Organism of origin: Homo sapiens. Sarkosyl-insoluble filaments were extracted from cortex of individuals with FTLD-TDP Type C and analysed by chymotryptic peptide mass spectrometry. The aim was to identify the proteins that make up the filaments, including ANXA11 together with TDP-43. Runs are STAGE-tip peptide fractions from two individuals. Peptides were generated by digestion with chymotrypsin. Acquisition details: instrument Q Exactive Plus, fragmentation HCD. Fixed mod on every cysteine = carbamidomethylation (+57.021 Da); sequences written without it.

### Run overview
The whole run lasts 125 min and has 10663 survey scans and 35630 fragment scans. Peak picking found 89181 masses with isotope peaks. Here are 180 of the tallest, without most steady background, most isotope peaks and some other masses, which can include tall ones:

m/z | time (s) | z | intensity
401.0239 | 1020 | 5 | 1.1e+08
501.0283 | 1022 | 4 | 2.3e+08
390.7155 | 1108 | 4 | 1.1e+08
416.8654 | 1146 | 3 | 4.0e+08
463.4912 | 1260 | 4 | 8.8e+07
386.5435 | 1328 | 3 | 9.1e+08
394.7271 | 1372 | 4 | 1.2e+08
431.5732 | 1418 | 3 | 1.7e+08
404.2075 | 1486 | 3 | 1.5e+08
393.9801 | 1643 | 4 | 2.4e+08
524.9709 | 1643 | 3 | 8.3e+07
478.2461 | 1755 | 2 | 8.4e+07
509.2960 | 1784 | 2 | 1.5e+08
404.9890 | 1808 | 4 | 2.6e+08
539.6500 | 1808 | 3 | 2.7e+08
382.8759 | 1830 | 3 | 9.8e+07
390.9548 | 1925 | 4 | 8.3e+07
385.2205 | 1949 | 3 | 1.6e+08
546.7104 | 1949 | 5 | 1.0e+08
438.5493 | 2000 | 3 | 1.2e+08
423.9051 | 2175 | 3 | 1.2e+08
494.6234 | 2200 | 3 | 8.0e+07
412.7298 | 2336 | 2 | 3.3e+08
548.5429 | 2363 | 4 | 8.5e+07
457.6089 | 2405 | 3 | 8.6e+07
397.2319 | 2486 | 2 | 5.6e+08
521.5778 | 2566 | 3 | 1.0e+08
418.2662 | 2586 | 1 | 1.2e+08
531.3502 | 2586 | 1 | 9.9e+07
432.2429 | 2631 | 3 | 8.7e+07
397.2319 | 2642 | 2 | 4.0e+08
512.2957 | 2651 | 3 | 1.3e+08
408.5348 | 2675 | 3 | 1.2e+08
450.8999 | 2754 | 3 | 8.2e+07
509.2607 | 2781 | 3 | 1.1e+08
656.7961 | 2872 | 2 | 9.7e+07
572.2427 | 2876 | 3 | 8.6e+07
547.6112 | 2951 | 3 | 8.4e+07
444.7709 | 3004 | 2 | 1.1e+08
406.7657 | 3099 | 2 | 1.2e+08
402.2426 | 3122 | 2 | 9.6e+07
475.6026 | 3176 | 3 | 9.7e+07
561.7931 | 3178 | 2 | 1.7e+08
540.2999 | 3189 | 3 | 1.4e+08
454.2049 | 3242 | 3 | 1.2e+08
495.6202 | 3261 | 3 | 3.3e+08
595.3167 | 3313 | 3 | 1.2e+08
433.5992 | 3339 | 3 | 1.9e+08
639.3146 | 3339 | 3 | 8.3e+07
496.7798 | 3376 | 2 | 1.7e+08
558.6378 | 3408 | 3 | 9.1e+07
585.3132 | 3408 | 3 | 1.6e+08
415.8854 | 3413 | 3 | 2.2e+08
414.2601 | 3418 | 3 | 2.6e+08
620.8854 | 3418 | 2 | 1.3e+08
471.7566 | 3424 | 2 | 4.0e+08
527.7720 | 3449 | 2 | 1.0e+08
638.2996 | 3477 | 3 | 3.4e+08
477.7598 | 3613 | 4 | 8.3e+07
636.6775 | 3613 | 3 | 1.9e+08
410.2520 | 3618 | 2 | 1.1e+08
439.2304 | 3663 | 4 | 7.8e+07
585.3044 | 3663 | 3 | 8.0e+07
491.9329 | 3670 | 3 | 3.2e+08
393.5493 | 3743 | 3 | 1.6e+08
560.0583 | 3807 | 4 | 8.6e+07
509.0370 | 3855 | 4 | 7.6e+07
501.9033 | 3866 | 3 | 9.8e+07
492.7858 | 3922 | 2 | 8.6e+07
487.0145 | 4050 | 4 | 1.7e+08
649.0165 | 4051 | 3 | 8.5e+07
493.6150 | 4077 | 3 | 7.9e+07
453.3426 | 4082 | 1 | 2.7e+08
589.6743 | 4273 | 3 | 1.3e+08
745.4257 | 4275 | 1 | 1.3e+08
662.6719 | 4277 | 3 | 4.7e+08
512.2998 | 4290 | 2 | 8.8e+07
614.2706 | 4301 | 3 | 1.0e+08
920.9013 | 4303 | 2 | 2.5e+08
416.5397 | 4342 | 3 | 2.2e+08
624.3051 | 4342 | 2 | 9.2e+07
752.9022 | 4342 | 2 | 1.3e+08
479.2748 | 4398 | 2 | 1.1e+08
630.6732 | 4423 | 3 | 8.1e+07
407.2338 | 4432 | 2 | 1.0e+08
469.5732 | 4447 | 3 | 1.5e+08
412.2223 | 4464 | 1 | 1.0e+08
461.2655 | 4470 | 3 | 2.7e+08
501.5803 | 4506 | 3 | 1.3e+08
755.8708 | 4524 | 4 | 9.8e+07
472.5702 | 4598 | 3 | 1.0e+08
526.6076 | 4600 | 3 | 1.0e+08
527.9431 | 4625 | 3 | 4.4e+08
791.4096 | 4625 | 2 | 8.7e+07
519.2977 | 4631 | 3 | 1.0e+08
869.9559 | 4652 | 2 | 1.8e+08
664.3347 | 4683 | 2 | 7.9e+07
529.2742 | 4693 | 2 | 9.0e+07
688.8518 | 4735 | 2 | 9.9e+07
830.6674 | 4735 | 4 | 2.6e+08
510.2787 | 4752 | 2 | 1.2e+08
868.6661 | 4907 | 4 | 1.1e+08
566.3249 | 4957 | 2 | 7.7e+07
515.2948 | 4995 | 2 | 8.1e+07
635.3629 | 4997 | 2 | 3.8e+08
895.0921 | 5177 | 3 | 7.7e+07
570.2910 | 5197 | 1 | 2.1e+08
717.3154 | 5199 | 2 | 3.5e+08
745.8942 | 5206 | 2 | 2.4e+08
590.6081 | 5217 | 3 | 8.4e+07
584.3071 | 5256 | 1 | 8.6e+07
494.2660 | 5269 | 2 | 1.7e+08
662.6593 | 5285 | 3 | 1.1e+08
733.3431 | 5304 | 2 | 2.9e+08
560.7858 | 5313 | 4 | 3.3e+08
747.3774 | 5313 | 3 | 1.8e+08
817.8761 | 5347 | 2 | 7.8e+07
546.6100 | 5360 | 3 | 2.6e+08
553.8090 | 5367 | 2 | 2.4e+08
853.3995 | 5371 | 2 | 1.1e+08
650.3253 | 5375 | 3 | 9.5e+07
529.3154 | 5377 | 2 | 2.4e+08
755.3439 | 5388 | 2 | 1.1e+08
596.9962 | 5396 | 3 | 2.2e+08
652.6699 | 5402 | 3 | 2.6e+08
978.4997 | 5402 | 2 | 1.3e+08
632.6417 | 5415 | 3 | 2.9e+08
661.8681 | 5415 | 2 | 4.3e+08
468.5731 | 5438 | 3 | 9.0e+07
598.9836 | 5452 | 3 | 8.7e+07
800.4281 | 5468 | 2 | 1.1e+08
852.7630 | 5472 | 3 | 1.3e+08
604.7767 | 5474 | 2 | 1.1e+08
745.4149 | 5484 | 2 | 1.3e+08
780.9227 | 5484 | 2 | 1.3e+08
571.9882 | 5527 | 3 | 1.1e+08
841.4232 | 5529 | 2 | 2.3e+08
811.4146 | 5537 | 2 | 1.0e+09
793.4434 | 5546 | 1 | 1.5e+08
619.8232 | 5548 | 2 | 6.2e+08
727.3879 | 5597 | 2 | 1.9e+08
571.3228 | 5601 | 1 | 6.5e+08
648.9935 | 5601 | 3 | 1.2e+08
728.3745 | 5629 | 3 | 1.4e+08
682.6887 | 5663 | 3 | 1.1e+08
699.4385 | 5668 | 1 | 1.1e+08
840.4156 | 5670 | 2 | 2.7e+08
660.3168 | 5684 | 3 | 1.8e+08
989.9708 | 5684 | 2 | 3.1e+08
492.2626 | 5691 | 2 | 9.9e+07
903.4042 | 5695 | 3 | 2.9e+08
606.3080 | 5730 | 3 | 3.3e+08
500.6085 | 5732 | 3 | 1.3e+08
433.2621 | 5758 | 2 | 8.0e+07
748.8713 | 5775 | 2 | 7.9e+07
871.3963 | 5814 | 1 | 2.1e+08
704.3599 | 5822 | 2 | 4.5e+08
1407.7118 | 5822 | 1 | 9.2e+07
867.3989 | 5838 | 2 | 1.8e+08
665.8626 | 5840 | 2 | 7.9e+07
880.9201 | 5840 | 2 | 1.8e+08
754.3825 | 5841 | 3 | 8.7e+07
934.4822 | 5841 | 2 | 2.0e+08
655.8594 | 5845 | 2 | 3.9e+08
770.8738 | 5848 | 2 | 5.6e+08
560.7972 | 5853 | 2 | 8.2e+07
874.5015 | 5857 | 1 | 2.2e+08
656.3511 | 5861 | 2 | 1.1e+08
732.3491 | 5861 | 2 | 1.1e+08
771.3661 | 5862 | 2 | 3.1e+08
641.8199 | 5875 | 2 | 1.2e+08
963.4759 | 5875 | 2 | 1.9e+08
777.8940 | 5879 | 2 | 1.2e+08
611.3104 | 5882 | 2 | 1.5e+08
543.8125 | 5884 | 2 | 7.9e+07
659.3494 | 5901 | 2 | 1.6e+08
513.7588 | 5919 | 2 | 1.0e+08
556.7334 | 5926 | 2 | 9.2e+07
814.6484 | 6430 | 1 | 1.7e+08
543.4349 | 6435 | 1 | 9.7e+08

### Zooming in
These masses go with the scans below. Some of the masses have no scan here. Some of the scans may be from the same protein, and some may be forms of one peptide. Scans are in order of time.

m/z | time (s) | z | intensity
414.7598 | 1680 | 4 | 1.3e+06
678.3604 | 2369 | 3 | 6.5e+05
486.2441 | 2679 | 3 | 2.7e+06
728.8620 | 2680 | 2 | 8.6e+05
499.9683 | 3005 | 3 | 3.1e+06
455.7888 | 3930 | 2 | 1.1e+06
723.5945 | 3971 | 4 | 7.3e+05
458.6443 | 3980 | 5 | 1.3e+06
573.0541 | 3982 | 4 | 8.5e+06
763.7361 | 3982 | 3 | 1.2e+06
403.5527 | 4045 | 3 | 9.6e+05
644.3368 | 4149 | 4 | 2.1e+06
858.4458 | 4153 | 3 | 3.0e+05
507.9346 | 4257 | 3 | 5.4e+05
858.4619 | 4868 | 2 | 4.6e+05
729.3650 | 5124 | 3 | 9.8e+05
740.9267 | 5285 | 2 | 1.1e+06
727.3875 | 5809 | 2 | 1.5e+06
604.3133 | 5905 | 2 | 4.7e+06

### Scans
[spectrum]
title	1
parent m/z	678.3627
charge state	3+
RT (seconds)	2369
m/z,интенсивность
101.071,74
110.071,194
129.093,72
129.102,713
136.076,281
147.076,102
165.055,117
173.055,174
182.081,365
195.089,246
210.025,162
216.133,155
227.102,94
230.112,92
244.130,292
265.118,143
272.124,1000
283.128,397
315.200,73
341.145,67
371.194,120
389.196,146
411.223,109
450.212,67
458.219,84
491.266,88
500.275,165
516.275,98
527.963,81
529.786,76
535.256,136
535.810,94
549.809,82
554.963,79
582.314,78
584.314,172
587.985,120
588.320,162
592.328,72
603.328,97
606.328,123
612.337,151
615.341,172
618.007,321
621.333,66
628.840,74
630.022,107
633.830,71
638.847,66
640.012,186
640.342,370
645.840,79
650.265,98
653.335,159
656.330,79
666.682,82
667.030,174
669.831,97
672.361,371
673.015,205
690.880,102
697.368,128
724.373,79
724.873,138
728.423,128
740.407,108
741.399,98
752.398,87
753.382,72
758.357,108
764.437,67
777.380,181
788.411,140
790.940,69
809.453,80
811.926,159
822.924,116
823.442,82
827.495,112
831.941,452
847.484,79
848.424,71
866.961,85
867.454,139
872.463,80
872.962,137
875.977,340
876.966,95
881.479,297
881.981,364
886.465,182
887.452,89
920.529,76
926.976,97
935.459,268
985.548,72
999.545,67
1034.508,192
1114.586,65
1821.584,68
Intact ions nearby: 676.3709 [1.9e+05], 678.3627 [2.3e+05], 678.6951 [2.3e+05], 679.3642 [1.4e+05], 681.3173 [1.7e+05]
Matches:
1. DGVVSKGDKIVSAHTQKTY, 0.99
What each peak is: 182.081 y1; 283.128 y2; 411.223 y3; 640.342 y5; 777.380 y6; 389.196 y6 2+; 848.424 y7; 935.459 y8; 1034.508 y9; 724.373 y13 2+; 831.941 y15 2+; 881.479 y16 2+; 587.985 y16 3+; 640.012 y18 3+; 173.055 b2; 272.124 b3; 371.194 b4; 458.219 b5; 758.357 b8; 886.465 b9; 999.545 b10; 500.275 b10 2+; 549.809 b11 2+; 628.840 b13 2+; 697.368 b14 2+; 811.926 b16 2+; 875.977 b17 2+; 265.118 y2-H2O; 822.924 y15-H2O 2+; 823.442 y15-NH3 2+; 872.463 y16-H2O 2+; 872.962 y16-NH3 2+; 491.266 b10-H2O 2+; 584.314 b12-H2O 2+; 866.961 b17-H2O 2+; 867.454 b17-NH3 2+; 244.130 a3; 672.361 p-H2O 3+; 216.133 int SK; 230.112 int TQ; 315.200 int VSK; 101.071 imm Q; 110.071 imm H; 136.076 imm Y; 588.320 y16 3+ isotope; 724.873 y13 2+ isotope; 881.981 y16 2+ isotope

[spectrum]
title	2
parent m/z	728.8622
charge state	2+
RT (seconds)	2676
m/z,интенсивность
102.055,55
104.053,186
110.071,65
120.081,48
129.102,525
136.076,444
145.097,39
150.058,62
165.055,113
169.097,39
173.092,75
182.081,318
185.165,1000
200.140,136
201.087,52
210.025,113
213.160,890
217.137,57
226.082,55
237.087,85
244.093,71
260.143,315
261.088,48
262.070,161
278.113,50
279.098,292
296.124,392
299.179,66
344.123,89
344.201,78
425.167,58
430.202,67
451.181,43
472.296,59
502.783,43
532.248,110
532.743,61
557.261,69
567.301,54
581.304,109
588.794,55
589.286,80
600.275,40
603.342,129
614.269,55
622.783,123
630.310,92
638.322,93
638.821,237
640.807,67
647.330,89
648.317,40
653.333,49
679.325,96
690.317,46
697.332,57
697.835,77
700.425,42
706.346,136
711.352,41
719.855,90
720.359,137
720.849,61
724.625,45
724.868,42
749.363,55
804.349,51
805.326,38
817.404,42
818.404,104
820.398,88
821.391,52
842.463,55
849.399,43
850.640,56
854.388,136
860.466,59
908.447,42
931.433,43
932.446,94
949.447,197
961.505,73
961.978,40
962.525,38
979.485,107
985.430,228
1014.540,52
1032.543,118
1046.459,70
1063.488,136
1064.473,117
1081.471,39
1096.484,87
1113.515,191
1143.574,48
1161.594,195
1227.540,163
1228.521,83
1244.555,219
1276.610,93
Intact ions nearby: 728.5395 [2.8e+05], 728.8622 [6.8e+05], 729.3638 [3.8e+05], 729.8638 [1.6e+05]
Matches:
1. VLMKMKETAENY, 0.99
What each peak is: 182.081 y1; 296.124 y2; 425.167 y3; 854.388 y7; 985.430 y8; 1113.515 y9; 557.261 y9 2+; 1244.555 y10; 622.783 y10 2+; 679.325 y11 2+; 213.160 b2; 344.201 b3; 472.296 b4; 603.342 b5; 860.466 b7; 961.505 b8; 1032.543 b9; 1161.594 b10; 581.304 b10 2+; 638.322 b11 2+; 278.113 y2-H2O; 279.098 y2-NH3; 1096.484 y9-NH3; 1227.540 y10-NH3; 614.269 y10-NH3 2+; 842.463 b7-H2O; 1014.540 b9-H2O; 1143.574 b10-H2O; 185.165 a2; 719.855 p-H2O 2+; 720.359 p-NH3 2+; 145.097 int TA-CO; 173.092 int TA; 201.087 int AE; 226.082 int EN-H2O; 244.093 int EN; 260.143 int MK; 102.055 imm E; 104.053 imm M; 136.076 imm Y

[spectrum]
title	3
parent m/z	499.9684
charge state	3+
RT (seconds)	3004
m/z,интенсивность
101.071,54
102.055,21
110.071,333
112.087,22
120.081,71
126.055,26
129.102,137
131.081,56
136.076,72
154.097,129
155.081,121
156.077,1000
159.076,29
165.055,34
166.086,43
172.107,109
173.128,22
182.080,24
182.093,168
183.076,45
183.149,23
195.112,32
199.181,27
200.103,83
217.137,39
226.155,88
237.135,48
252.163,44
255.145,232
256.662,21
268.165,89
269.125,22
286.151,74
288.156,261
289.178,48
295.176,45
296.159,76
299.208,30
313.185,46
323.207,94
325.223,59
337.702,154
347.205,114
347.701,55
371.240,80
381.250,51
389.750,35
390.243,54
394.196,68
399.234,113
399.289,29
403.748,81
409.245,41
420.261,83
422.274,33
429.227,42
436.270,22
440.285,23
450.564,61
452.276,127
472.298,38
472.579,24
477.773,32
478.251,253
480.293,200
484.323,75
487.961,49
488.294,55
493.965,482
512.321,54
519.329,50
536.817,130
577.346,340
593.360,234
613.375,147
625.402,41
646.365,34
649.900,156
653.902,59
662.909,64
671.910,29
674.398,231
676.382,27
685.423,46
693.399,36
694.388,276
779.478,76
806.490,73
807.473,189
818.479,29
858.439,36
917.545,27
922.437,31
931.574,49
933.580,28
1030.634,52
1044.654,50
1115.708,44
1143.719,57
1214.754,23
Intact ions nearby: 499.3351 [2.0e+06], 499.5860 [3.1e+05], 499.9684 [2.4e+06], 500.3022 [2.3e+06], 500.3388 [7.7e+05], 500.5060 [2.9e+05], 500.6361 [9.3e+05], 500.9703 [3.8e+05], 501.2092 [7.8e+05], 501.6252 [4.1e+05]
Matches:
1. QAIIERIPPPKVH, 0.99
What each peak is: 156.077 y1; 255.145 y2; 480.293 y4; 577.346 y5; 289.178 y5 2+; 674.398 y6; 337.702 y6 2+; 472.298 y8 2+; 536.817 y9 2+; 593.360 y10 2+; 649.900 y11 2+; 685.423 y12 2+; 200.103 b2; 313.185 b3; 671.910 b12 2+; 237.135 y2-H2O; 182.093 b2-H2O; 183.076 b2-NH3; 295.176 b3-H2O; 296.159 b3-NH3; 409.245 b4-NH3; 693.399 b6-H2O; 694.388 b6-NH3; 347.205 b6-H2O 2+; 347.701 b6-NH3 2+; 806.490 b7-H2O; 807.473 b7-NH3; 403.748 b7-H2O 2+; 452.276 b8-H2O 2+; 613.375 b11-H2O 2+; 662.909 b12-H2O 2+; 101.071 a1; 172.107 a2; 493.965 p-H2O 3+; 195.112 int PP; 226.155 int PK; 286.151 int ER; 323.207 int PPK; 325.223 int PKV; 399.234 int IER; 420.261 int PPPK; 422.274 int PPKV; 512.321 int IIER; 519.329 int PPPKV; 102.055 imm E; 110.071 imm H; 112.087 imm R-NH3

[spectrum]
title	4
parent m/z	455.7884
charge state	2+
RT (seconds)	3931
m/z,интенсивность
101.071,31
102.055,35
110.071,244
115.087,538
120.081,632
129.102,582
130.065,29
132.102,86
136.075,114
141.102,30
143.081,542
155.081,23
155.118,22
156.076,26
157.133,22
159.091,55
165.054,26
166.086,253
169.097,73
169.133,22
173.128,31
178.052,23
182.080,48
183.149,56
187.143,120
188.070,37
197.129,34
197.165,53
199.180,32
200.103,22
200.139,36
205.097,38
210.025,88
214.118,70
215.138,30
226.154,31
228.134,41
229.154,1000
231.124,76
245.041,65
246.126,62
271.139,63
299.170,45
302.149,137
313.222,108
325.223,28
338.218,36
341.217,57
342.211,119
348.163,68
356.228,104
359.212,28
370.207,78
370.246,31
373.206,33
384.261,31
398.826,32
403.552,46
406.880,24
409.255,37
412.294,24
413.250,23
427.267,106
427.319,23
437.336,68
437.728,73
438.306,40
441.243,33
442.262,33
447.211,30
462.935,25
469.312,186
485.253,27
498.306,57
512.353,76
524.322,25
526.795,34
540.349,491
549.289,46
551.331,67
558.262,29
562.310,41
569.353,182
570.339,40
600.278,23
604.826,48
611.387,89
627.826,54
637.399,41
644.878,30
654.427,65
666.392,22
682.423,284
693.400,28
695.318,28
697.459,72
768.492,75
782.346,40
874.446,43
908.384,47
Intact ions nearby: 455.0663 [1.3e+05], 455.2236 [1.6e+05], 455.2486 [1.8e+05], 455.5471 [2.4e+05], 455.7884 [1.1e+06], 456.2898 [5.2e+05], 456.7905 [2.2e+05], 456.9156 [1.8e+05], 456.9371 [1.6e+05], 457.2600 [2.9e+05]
Matches:
1. AAAGVKALPL, 0.99
What each peak is: 132.102 y1; 229.154 y2; 697.459 y7; 768.492 y8; 143.081 b2; 214.118 b3; 271.139 b4; 370.207 b5; 498.306 b6; 682.423 b8; 551.331 b7-H2O; 115.087 a2; 342.211 a5; 654.427 a8; 200.103 int AAG; 228.134 int AGV; 299.170 int AAGV; 313.222 int KAL; 356.228 int AGVK; 412.294 int VKAL

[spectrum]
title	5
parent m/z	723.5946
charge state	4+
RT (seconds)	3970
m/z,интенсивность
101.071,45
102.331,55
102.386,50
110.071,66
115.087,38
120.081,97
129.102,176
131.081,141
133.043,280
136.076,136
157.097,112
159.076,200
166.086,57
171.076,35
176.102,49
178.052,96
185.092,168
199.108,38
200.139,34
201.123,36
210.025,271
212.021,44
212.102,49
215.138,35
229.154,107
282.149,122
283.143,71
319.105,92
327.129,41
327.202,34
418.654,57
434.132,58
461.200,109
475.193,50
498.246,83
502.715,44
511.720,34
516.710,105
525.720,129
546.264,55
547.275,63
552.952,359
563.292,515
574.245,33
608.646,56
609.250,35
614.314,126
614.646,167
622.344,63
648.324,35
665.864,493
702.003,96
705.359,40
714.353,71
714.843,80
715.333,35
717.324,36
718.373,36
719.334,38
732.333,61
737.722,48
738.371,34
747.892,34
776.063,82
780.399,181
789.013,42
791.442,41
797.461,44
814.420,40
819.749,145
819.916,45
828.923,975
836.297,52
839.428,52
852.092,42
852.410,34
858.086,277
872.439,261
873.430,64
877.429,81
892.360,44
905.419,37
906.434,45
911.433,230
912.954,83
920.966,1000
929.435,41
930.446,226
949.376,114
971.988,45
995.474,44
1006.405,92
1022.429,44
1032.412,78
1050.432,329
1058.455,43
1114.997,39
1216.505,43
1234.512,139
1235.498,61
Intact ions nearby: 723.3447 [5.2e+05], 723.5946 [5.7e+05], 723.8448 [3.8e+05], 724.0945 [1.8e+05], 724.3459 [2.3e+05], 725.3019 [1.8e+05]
Matches:
1. TGCDMDRLTPSPNDSPRSQIVPGARY picked at isotope +1, 0.99
What each peak is: 563.292 y5; 282.149 y5 2+; 622.344 y11 2+; 665.864 y12 2+; 780.399 y14 2+; 828.923 y15 2+; 552.952 y15 3+; 872.439 y16 2+; 920.966 y17 2+; 614.314 y17 3+; 737.722 y20 3+; 776.063 y21 3+; 819.749 y22 3+; 858.086 y23 3+; 911.433 y24 3+; 930.446 y25 3+; 159.076 b2; 319.105 b3; 434.132 b4; 836.297 b7; 418.654 b7 2+; 949.376 b8; 475.193 b8 2+; 1050.432 b9; 525.720 b9 2+; 574.245 b10 2+; 1234.512 b11; 1058.455 b19 2+; 1114.997 b20 2+; 546.264 y5-NH3; 819.916 y15-H2O 2+; 1032.412 b9-H2O; 516.710 b9-H2O 2+; 1216.505 b11-H2O; 609.250 b11-NH3 2+; 131.081 a2; 1022.429 a9; 157.097 int PS-CO; 185.092 int PS; 199.108 int TP; 212.102 int PN; 215.138 int LT; 327.129 int PND; 101.071 imm Q; 133.043 imm C(cam); 136.076 imm Y; 614.646 y17 3+ isotope

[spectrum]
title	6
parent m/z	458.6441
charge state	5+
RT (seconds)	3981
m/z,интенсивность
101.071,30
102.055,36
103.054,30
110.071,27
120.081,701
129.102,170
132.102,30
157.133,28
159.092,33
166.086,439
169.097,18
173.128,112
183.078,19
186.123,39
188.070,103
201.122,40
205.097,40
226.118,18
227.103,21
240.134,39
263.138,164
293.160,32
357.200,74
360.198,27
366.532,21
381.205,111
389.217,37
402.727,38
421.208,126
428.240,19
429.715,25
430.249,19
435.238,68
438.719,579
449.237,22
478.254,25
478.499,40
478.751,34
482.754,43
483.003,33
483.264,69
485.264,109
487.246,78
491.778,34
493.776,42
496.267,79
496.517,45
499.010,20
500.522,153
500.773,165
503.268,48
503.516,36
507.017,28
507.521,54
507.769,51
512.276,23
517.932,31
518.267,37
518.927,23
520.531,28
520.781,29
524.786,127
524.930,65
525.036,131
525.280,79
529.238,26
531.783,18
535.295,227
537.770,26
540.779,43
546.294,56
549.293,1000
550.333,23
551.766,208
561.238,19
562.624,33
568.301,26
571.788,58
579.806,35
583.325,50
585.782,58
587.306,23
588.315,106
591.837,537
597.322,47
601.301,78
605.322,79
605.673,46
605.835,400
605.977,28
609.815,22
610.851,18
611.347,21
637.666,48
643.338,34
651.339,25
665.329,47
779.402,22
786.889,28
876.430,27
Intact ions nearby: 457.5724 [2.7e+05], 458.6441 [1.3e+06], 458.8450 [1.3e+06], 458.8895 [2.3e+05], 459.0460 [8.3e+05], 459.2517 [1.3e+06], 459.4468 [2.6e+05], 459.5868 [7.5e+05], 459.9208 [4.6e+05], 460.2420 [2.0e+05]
Matches:
1. IGRRYDDPEVQKDIKNVPF, 0.99
What each peak is: 166.086 y1; 263.138 y2; 381.205 b6 2+; 876.430 b7; 438.719 b7 2+; 487.246 b8 2+; 551.766 b9 2+; 601.301 b10 2+; 665.329 b11 2+; 786.889 b13 2+; 524.930 b13 3+; 562.624 b14 3+; 605.322 b15 3+; 643.338 b16 3+; 429.715 b7-H2O 2+; 101.071 imm Q; 102.055 imm E; 120.081 imm F

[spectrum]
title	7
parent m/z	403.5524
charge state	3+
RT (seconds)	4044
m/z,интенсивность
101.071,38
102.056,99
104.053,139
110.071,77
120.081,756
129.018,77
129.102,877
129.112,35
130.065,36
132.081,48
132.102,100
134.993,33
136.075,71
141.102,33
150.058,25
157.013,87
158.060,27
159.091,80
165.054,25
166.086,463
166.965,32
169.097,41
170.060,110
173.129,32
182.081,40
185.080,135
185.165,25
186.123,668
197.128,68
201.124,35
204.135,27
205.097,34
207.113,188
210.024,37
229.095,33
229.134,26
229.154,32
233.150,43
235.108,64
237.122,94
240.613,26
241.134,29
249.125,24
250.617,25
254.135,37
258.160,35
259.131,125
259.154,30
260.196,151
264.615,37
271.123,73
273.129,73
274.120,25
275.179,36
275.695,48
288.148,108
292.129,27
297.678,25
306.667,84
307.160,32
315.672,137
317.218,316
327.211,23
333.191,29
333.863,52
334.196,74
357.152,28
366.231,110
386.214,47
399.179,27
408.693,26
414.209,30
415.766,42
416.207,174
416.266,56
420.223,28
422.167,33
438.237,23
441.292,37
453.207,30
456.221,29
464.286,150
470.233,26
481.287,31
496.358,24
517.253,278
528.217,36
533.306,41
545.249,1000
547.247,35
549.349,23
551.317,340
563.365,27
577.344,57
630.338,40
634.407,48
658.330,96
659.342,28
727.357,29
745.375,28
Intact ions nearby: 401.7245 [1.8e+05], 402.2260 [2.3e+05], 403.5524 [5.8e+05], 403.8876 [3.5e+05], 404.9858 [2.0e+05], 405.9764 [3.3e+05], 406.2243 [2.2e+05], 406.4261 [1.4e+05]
Matches:
1. MRQEISFGKL, 0.99
What each peak is: 132.102 y1; 260.196 y2; 317.218 y3; 464.286 y4; 551.317 y5; 288.148 b2; 416.207 b3; 545.249 b4; 273.129 b4 2+; 658.330 b5; 533.306 y5-H2O; 271.123 b2-NH3; 399.179 b3-NH3; 264.615 b4-NH3 2+; 727.357 b6-H2O; 517.253 a4; 630.338 a5; 274.120 int SFG-H2O; 292.129 int SFG; 333.191 int FGK; 414.209 int RQE; 420.223 int SFGK; 101.071 imm Q; 102.056 imm E; 104.053 imm M; 120.081 imm F; 129.112 imm R

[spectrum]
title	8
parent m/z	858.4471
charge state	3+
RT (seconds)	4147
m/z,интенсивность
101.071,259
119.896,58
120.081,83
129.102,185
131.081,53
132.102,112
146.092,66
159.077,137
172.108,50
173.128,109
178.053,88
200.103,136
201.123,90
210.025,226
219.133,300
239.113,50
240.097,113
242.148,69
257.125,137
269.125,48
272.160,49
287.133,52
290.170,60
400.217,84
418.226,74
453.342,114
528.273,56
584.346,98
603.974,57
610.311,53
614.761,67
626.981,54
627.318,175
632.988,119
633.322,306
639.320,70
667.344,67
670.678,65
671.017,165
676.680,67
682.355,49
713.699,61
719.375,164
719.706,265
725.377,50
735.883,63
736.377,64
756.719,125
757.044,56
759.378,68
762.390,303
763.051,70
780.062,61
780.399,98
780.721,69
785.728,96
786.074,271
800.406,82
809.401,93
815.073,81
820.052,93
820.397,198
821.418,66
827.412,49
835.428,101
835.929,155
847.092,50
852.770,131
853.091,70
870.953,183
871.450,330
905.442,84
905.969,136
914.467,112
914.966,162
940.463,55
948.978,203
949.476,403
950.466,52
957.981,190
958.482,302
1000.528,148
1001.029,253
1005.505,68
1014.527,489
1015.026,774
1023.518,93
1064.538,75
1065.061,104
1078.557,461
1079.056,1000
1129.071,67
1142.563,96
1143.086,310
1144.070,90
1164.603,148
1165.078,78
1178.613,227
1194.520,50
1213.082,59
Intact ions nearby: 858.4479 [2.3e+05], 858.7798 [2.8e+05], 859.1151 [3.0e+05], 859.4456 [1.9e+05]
Matches:
1. LARKDSETGENIRQAASSLQQASL, 0.99
What each peak is: 132.102 y1; 219.133 y2; 290.170 y3; 418.226 y4; 584.346 b5; 958.482 b9; 735.883 b13 2+; 835.428 b15 2+; 870.953 b16 2+; 914.467 b17 2+; 957.981 b18 2+; 1014.527 b19 2+; 1078.557 b20 2+; 1142.563 b21 2+; 201.123 y2-H2O; 272.160 y3-H2O; 400.217 y4-H2O; 528.273 y5-H2O; 905.969 b17-NH3 2+; 948.978 b18-H2O 2+; 949.476 b18-NH3 2+; 1005.505 b19-H2O 2+; 852.770 p-NH3 3+; 269.125 int QAS-H2O; 287.133 int QAS; 101.071 imm Q; 835.929 b15 2+ isotope; 871.450 b16 2+ isotope; 914.966 b17 2+ isotope; 1015.026 b19 2+ isotope; 1079.056 b20 2+ isotope

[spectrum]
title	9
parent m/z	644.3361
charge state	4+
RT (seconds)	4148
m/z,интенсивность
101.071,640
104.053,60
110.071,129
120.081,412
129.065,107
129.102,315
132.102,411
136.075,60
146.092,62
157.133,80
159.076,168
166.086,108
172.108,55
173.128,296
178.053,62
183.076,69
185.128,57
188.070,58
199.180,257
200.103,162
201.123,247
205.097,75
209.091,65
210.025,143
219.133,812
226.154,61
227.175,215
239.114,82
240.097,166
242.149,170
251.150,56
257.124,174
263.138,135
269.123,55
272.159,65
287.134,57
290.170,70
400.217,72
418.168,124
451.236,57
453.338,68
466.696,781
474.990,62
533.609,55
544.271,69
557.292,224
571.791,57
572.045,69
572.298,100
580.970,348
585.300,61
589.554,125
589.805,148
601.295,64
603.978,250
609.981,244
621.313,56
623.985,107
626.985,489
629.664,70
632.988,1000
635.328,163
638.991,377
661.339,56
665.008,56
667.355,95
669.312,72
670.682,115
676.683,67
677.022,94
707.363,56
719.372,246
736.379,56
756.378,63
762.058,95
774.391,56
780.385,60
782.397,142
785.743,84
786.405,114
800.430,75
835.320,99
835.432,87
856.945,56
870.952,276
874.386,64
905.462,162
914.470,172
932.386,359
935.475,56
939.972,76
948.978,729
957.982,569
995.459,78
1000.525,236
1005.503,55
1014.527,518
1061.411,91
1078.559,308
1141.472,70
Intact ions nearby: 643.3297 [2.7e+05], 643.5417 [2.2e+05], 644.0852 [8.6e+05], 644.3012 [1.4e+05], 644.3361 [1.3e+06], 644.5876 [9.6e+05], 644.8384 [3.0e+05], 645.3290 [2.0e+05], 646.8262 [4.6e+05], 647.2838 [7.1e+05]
Matches:
1. LARKDSETGENIRQAASSLQQASL picked at isotope +1, 0.98
What each peak is: 132.102 y1; 219.133 y2; 290.170 y3; 185.128 b2; 800.430 b7; 451.236 b8 2+; 544.271 b10 2+; 601.295 b11 2+; 533.609 b14 3+; 835.432 b15 2+; 557.292 b15 3+; 870.952 b16 2+; 580.970 b16 3+; 914.470 b17 2+; 609.981 b17 3+; 957.982 b18 2+; 638.991 b18 3+; 1014.527 b19 2+; 676.683 b19 3+; 1078.559 b20 2+; 719.372 b20 3+; 762.058 b21 3+; 785.743 b22 3+; 201.123 y2-H2O; 272.159 y3-H2O; 400.217 y4-H2O; 905.462 b17-H2O 2+; 948.978 b18-H2O 2+; 157.133 a2; 269.123 int QAS-H2O; 287.134 int QAS; 101.071 imm Q; 677.022 b19 3+ isotope

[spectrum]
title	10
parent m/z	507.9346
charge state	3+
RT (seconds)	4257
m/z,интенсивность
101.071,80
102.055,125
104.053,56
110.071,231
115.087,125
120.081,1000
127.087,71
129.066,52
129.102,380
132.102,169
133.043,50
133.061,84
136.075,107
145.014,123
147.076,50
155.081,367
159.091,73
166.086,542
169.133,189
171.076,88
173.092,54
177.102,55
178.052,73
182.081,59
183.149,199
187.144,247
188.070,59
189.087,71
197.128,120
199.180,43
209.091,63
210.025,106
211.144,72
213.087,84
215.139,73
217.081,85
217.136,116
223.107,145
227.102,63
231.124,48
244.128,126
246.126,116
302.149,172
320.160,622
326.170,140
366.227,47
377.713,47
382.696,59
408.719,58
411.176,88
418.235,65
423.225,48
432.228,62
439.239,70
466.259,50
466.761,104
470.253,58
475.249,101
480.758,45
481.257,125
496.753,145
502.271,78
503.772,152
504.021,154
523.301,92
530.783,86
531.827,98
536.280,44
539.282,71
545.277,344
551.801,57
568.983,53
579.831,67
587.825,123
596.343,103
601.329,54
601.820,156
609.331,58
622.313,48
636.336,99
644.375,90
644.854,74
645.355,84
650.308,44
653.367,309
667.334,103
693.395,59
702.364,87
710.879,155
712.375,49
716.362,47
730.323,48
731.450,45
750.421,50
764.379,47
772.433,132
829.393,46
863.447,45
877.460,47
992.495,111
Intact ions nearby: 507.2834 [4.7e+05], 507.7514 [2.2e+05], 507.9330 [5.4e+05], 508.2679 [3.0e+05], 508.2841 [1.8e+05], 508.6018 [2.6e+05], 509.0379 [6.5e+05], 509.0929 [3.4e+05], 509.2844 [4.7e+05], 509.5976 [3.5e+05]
Matches:
1. CLHKQPVEPLPGF, 0.99
What each peak is: 166.086 y1; 223.107 y2; 320.160 y3; 411.176 b3; 539.282 b4; 667.334 b5; 764.379 b6; 382.696 b6 2+; 863.447 b7; 432.228 b7 2+; 992.495 b8; 496.753 b8 2+; 545.277 b9 2+; 601.820 b10 2+; 302.149 y3-H2O; 650.308 b5-NH3; 423.225 b7-H2O 2+; 536.280 b9-H2O 2+; 133.043 a1; 246.126 a2; 326.170 int PVE; 101.071 imm Q; 102.055 imm E; 110.071 imm H; 120.081 imm F

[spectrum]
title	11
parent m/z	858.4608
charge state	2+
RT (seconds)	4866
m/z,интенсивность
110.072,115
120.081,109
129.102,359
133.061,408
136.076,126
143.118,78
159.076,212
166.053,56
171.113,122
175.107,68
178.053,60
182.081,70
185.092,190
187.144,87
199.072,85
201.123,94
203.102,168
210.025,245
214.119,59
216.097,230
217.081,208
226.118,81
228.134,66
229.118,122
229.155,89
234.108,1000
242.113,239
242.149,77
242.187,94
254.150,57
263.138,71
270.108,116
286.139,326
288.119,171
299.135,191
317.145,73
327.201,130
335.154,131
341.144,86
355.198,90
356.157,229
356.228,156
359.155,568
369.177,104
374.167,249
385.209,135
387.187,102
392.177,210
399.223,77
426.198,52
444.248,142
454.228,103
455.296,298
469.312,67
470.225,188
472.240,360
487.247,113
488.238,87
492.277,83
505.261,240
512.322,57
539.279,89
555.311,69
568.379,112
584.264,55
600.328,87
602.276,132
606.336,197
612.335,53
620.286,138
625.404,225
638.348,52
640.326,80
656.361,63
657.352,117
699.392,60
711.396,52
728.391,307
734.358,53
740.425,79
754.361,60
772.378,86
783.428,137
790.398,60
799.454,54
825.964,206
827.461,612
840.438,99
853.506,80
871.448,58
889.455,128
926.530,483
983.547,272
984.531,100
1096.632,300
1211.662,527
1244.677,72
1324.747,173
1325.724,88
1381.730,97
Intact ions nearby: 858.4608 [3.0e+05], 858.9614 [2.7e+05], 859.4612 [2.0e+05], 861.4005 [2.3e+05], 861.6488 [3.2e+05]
Matches:
1. ASEAIKGAVVGIDLGTTN, 0.99
What each peak is: 133.061 y1; 234.108 y2; 335.154 y3; 392.177 y4; 505.261 y5; 620.286 y6; 790.398 y8; 889.455 y9; 1244.677 y13; 159.076 b2; 288.119 b3; 359.155 b4; 472.240 b5; 600.328 b6; 657.352 b7; 728.391 b8; 827.461 b9; 926.530 b10; 983.547 b11; 492.277 b11 2+; 1096.632 b12; 1211.662 b13; 606.336 b13 2+; 1324.747 b14; 216.097 y2-H2O; 217.081 y2-NH3; 317.145 y3-H2O; 374.167 y4-H2O; 487.247 y5-H2O; 488.238 y5-NH3; 602.276 y6-H2O; 772.378 y8-H2O; 871.448 y9-H2O; 270.108 b3-H2O; 341.144 b4-H2O; 454.228 b5-H2O; 640.326 b7-NH3; 783.428 b17-H2O 2+; 143.118 int AV-CO; 171.113 int AV; 175.107 int TT-CO; 185.092 int TT-H2O; 201.123 int ID-CO; 203.102 int TT; 228.134 int GAV; 229.118 int ID; 242.187 int IK; 286.139 int GID; 327.201 int GAVV; 356.228 int KGAV; 385.209 int VGID; 387.187 int DLGT; 399.223 int GIDL

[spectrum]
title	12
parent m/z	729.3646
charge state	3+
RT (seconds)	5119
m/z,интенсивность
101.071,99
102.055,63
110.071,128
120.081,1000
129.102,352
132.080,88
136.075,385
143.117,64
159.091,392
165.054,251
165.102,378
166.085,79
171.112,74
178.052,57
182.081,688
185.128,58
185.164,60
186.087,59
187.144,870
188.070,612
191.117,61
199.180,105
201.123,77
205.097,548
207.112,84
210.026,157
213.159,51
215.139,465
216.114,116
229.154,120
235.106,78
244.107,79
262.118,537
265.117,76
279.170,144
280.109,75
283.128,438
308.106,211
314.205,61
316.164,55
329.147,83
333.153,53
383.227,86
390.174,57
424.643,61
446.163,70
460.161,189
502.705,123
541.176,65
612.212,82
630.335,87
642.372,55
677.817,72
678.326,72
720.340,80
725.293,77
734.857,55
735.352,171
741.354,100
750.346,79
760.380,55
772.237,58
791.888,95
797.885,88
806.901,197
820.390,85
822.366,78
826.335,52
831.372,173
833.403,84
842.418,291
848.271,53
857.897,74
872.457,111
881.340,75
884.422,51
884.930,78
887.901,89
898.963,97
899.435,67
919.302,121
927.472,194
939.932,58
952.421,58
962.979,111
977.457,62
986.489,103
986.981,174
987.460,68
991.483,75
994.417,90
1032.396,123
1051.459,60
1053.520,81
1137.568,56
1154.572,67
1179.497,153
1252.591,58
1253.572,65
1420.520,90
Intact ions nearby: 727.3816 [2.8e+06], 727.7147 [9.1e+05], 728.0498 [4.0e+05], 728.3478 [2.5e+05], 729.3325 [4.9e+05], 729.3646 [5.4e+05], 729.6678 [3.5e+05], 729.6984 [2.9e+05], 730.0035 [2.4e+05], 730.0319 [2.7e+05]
Matches:
1. TLNDSSVTVHRDSSLALGAGW, 0.90
What each peak is: 205.097 y1; 262.118 y2; 333.153 y3; 390.174 y4; 986.489 y19 2+; 215.139 b2; 750.346 b14 2+; 806.901 b15 2+; 842.418 b16 2+; 898.963 b17 2+; 927.472 b18 2+; 962.979 b19 2+; 991.483 b20 2+; 244.107 y2-H2O; 1252.591 y12-NH3; 977.457 y19-H2O 2+; 899.435 b9-H2O; 741.354 b14-H2O 2+; 797.885 b15-H2O 2+; 833.403 b16-H2O 2+; 187.144 a2; 186.087 int GAG; 110.071 imm H; 159.091 imm W

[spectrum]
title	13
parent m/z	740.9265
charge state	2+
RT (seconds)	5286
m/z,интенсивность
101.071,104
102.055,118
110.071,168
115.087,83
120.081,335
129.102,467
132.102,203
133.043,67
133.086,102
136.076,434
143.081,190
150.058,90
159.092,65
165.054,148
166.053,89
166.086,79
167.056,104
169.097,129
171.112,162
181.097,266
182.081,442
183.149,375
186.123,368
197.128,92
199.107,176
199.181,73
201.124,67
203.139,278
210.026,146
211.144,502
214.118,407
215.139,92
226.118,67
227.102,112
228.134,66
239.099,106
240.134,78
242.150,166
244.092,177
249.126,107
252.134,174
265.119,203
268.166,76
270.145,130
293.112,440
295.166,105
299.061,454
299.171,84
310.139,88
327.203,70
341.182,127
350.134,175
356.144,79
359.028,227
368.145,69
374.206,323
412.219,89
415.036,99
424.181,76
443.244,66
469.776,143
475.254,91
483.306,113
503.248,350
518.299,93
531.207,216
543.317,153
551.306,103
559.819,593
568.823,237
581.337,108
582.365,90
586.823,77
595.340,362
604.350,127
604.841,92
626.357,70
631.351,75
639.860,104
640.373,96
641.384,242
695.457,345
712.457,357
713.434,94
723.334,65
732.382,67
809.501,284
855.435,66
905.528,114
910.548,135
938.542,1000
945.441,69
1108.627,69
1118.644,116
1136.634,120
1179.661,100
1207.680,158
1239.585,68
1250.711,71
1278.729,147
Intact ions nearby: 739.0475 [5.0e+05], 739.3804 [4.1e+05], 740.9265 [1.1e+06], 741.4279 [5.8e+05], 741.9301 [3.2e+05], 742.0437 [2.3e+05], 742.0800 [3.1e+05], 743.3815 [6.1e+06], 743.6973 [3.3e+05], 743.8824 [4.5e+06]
Matches:
1. NVLRVINEPTAAAL, 0.99
What each peak is: 132.102 y1; 203.139 y2; 543.317 y6; 214.118 b2; 327.203 b3; 483.306 b4; 582.365 b5; 695.457 b6; 809.501 b7; 938.542 b8; 469.776 b8 2+; 518.299 b9 2+; 1136.634 b10; 568.823 b10 2+; 1207.680 b11; 604.350 b11 2+; 1278.729 b12; 639.860 b12 2+; 1250.711 y12-NH3; 1118.644 b10-H2O; 559.819 b10-H2O 2+; 595.340 b11-H2O 2+; 631.351 b12-NH3 2+; 186.123 a2; 910.548 a8; 252.134 int PTA-H2O; 270.145 int PTA; 341.182 int PTAA; 412.219 int PTAAA; 102.055 imm E

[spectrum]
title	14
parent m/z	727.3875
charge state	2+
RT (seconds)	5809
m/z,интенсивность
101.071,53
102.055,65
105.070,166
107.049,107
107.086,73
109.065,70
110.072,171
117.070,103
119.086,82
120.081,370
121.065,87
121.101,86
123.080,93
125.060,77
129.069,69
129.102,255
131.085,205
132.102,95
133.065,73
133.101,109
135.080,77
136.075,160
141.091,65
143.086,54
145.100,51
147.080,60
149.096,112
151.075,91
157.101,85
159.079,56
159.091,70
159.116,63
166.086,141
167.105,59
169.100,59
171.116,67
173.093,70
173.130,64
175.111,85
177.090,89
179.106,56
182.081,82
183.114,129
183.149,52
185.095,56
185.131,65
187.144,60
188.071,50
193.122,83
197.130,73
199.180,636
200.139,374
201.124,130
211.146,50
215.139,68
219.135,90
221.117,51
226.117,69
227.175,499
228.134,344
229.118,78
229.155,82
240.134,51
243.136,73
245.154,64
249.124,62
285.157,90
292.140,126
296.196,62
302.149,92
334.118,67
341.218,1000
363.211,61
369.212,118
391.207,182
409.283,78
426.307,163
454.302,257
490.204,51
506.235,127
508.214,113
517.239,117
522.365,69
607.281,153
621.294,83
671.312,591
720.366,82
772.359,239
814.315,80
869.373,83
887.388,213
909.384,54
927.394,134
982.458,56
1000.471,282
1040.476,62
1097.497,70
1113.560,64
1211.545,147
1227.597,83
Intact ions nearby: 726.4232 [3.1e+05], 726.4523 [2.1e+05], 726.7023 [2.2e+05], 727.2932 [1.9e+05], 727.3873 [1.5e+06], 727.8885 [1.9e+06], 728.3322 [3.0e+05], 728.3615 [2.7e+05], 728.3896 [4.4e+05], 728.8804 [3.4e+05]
Matches:
1. LLNLIDTPGHVDF, 0.99
What each peak is: 166.086 y1; 517.239 y4; 671.312 y6; 772.359 y7; 887.388 y8; 1000.471 y9; 1113.560 y10; 1227.597 y11; 227.175 b2; 341.218 b3; 454.302 b4; 869.373 y8-H2O; 982.458 y9-H2O; 199.180 a2; 426.307 a4; 292.140 int PGH; 391.207 int PGHV; 506.235 int PGHVD; 110.072 imm H; 120.081 imm F

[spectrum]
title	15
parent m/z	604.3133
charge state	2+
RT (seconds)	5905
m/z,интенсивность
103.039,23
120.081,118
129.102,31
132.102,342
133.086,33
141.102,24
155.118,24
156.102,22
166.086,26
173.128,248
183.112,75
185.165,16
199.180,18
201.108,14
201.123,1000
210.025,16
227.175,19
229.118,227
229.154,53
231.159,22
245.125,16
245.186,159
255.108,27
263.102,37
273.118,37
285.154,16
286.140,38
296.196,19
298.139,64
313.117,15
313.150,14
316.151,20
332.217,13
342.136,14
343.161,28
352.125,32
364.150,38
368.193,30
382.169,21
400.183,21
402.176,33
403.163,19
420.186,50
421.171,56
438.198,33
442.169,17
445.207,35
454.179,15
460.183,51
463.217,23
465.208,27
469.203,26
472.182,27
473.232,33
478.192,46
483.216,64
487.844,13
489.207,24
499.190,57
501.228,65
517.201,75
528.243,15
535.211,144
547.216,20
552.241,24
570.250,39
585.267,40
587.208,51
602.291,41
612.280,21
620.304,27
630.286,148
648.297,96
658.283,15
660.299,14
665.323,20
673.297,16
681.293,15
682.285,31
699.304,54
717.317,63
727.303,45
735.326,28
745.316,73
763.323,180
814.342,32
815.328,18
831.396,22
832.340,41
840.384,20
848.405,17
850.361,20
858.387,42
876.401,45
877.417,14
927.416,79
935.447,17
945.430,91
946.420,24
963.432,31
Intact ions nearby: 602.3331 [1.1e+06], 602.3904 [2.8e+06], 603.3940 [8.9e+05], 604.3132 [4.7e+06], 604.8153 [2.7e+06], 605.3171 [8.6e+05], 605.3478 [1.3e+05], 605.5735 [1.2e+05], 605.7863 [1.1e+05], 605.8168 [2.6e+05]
Matches:
1. DLGGGTFDISIL, 0.99
What each peak is: 132.102 y1; 245.186 y2; 332.217 y3; 229.118 b2; 286.140 b3; 343.161 b4; 400.183 b5; 501.228 b6; 648.297 b7; 763.323 b8; 876.401 b9; 963.432 b10; 227.175 y2-H2O; 382.169 b5-H2O; 483.216 b6-H2O; 630.286 b7-H2O; 745.316 b8-H2O; 945.430 b10-H2O; 201.123 a2; 473.232 a6; 620.304 a7; 735.326 a8; 935.447 a10; 263.102 int FD; 273.118 int GGGT; 285.154 int LGGG; 298.139 int DIS-H2O; 316.151 int DIS; 364.150 int TFD; 421.171 int GTFD; 463.217 int FDIS; 120.081 imm F

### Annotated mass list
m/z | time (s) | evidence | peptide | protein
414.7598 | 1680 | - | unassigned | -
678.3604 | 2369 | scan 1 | DGVVSKGDKIVSAHTQKTY | GUF1
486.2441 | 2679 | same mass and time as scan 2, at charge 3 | VLMKMKETAENY | HSPA9
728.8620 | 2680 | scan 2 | VLMKMKETAENY | HSPA9
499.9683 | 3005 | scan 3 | QAIIERIPPPKVH | GUF1
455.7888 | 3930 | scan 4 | AAAGVKALPL | TBR1
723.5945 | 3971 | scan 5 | TGCDMDRLTPSPNDSPRSQIVPGARY picked at isotope +1 | TBR1
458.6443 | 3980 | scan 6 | IGRRYDDPEVQKDIKNVPF | HSPA9
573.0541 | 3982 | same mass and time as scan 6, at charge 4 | IGRRYDDPEVQKDIKNVPF | HSPA9
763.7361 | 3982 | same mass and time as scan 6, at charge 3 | IGRRYDDPEVQKDIKNVPF | HSPA9
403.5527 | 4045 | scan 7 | MRQEISFGKL | TBR1 (or a close relative)
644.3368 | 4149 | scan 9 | LARKDSETGENIRQAASSLQQASL picked at isotope +1 | HSPA9
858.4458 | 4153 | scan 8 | LARKDSETGENIRQAASSLQQASL | HSPA9
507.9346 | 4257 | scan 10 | CLHKQPVEPLPGF | GUF1
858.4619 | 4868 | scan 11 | ASEAIKGAVVGIDLGTTN | HSPA9
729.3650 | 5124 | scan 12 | TLNDSSVTVHRDSSLALGAGW | GUF1
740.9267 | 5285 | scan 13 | NVLRVINEPTAAAL | HSPA9
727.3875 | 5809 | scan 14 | LLNLIDTPGHVDF | GUF1
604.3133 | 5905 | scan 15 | DLGGGTFDISIL | HSPA9

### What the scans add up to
- Scans 1, 3, 10, 12 and 14: 5 peptides of Translation factor GUF1, mitochondrial (GUF1, Q8N442). These scans cover residues 135-147, 237-249, 277-295, 338-350 and 380-400 of its 669 residues.
- Scans 2, 6, 8, 9, 11, 13 and 15: 6 peptides of Stress-70 protein, mitochondrial (HSPA9, P38646). These scans cover residues 47-64, 124-142, 170-181, 215-228, 244-255 and 622-645 of its 679 residues.
- Scans 4, 5 and 7: 3 peptides of T-box brain protein 1 (TBR1, Q16650). These scans cover residues 300-309, 400-425 and 517-526 of its 682 residues. 1 of the peptides could also come from a close relative.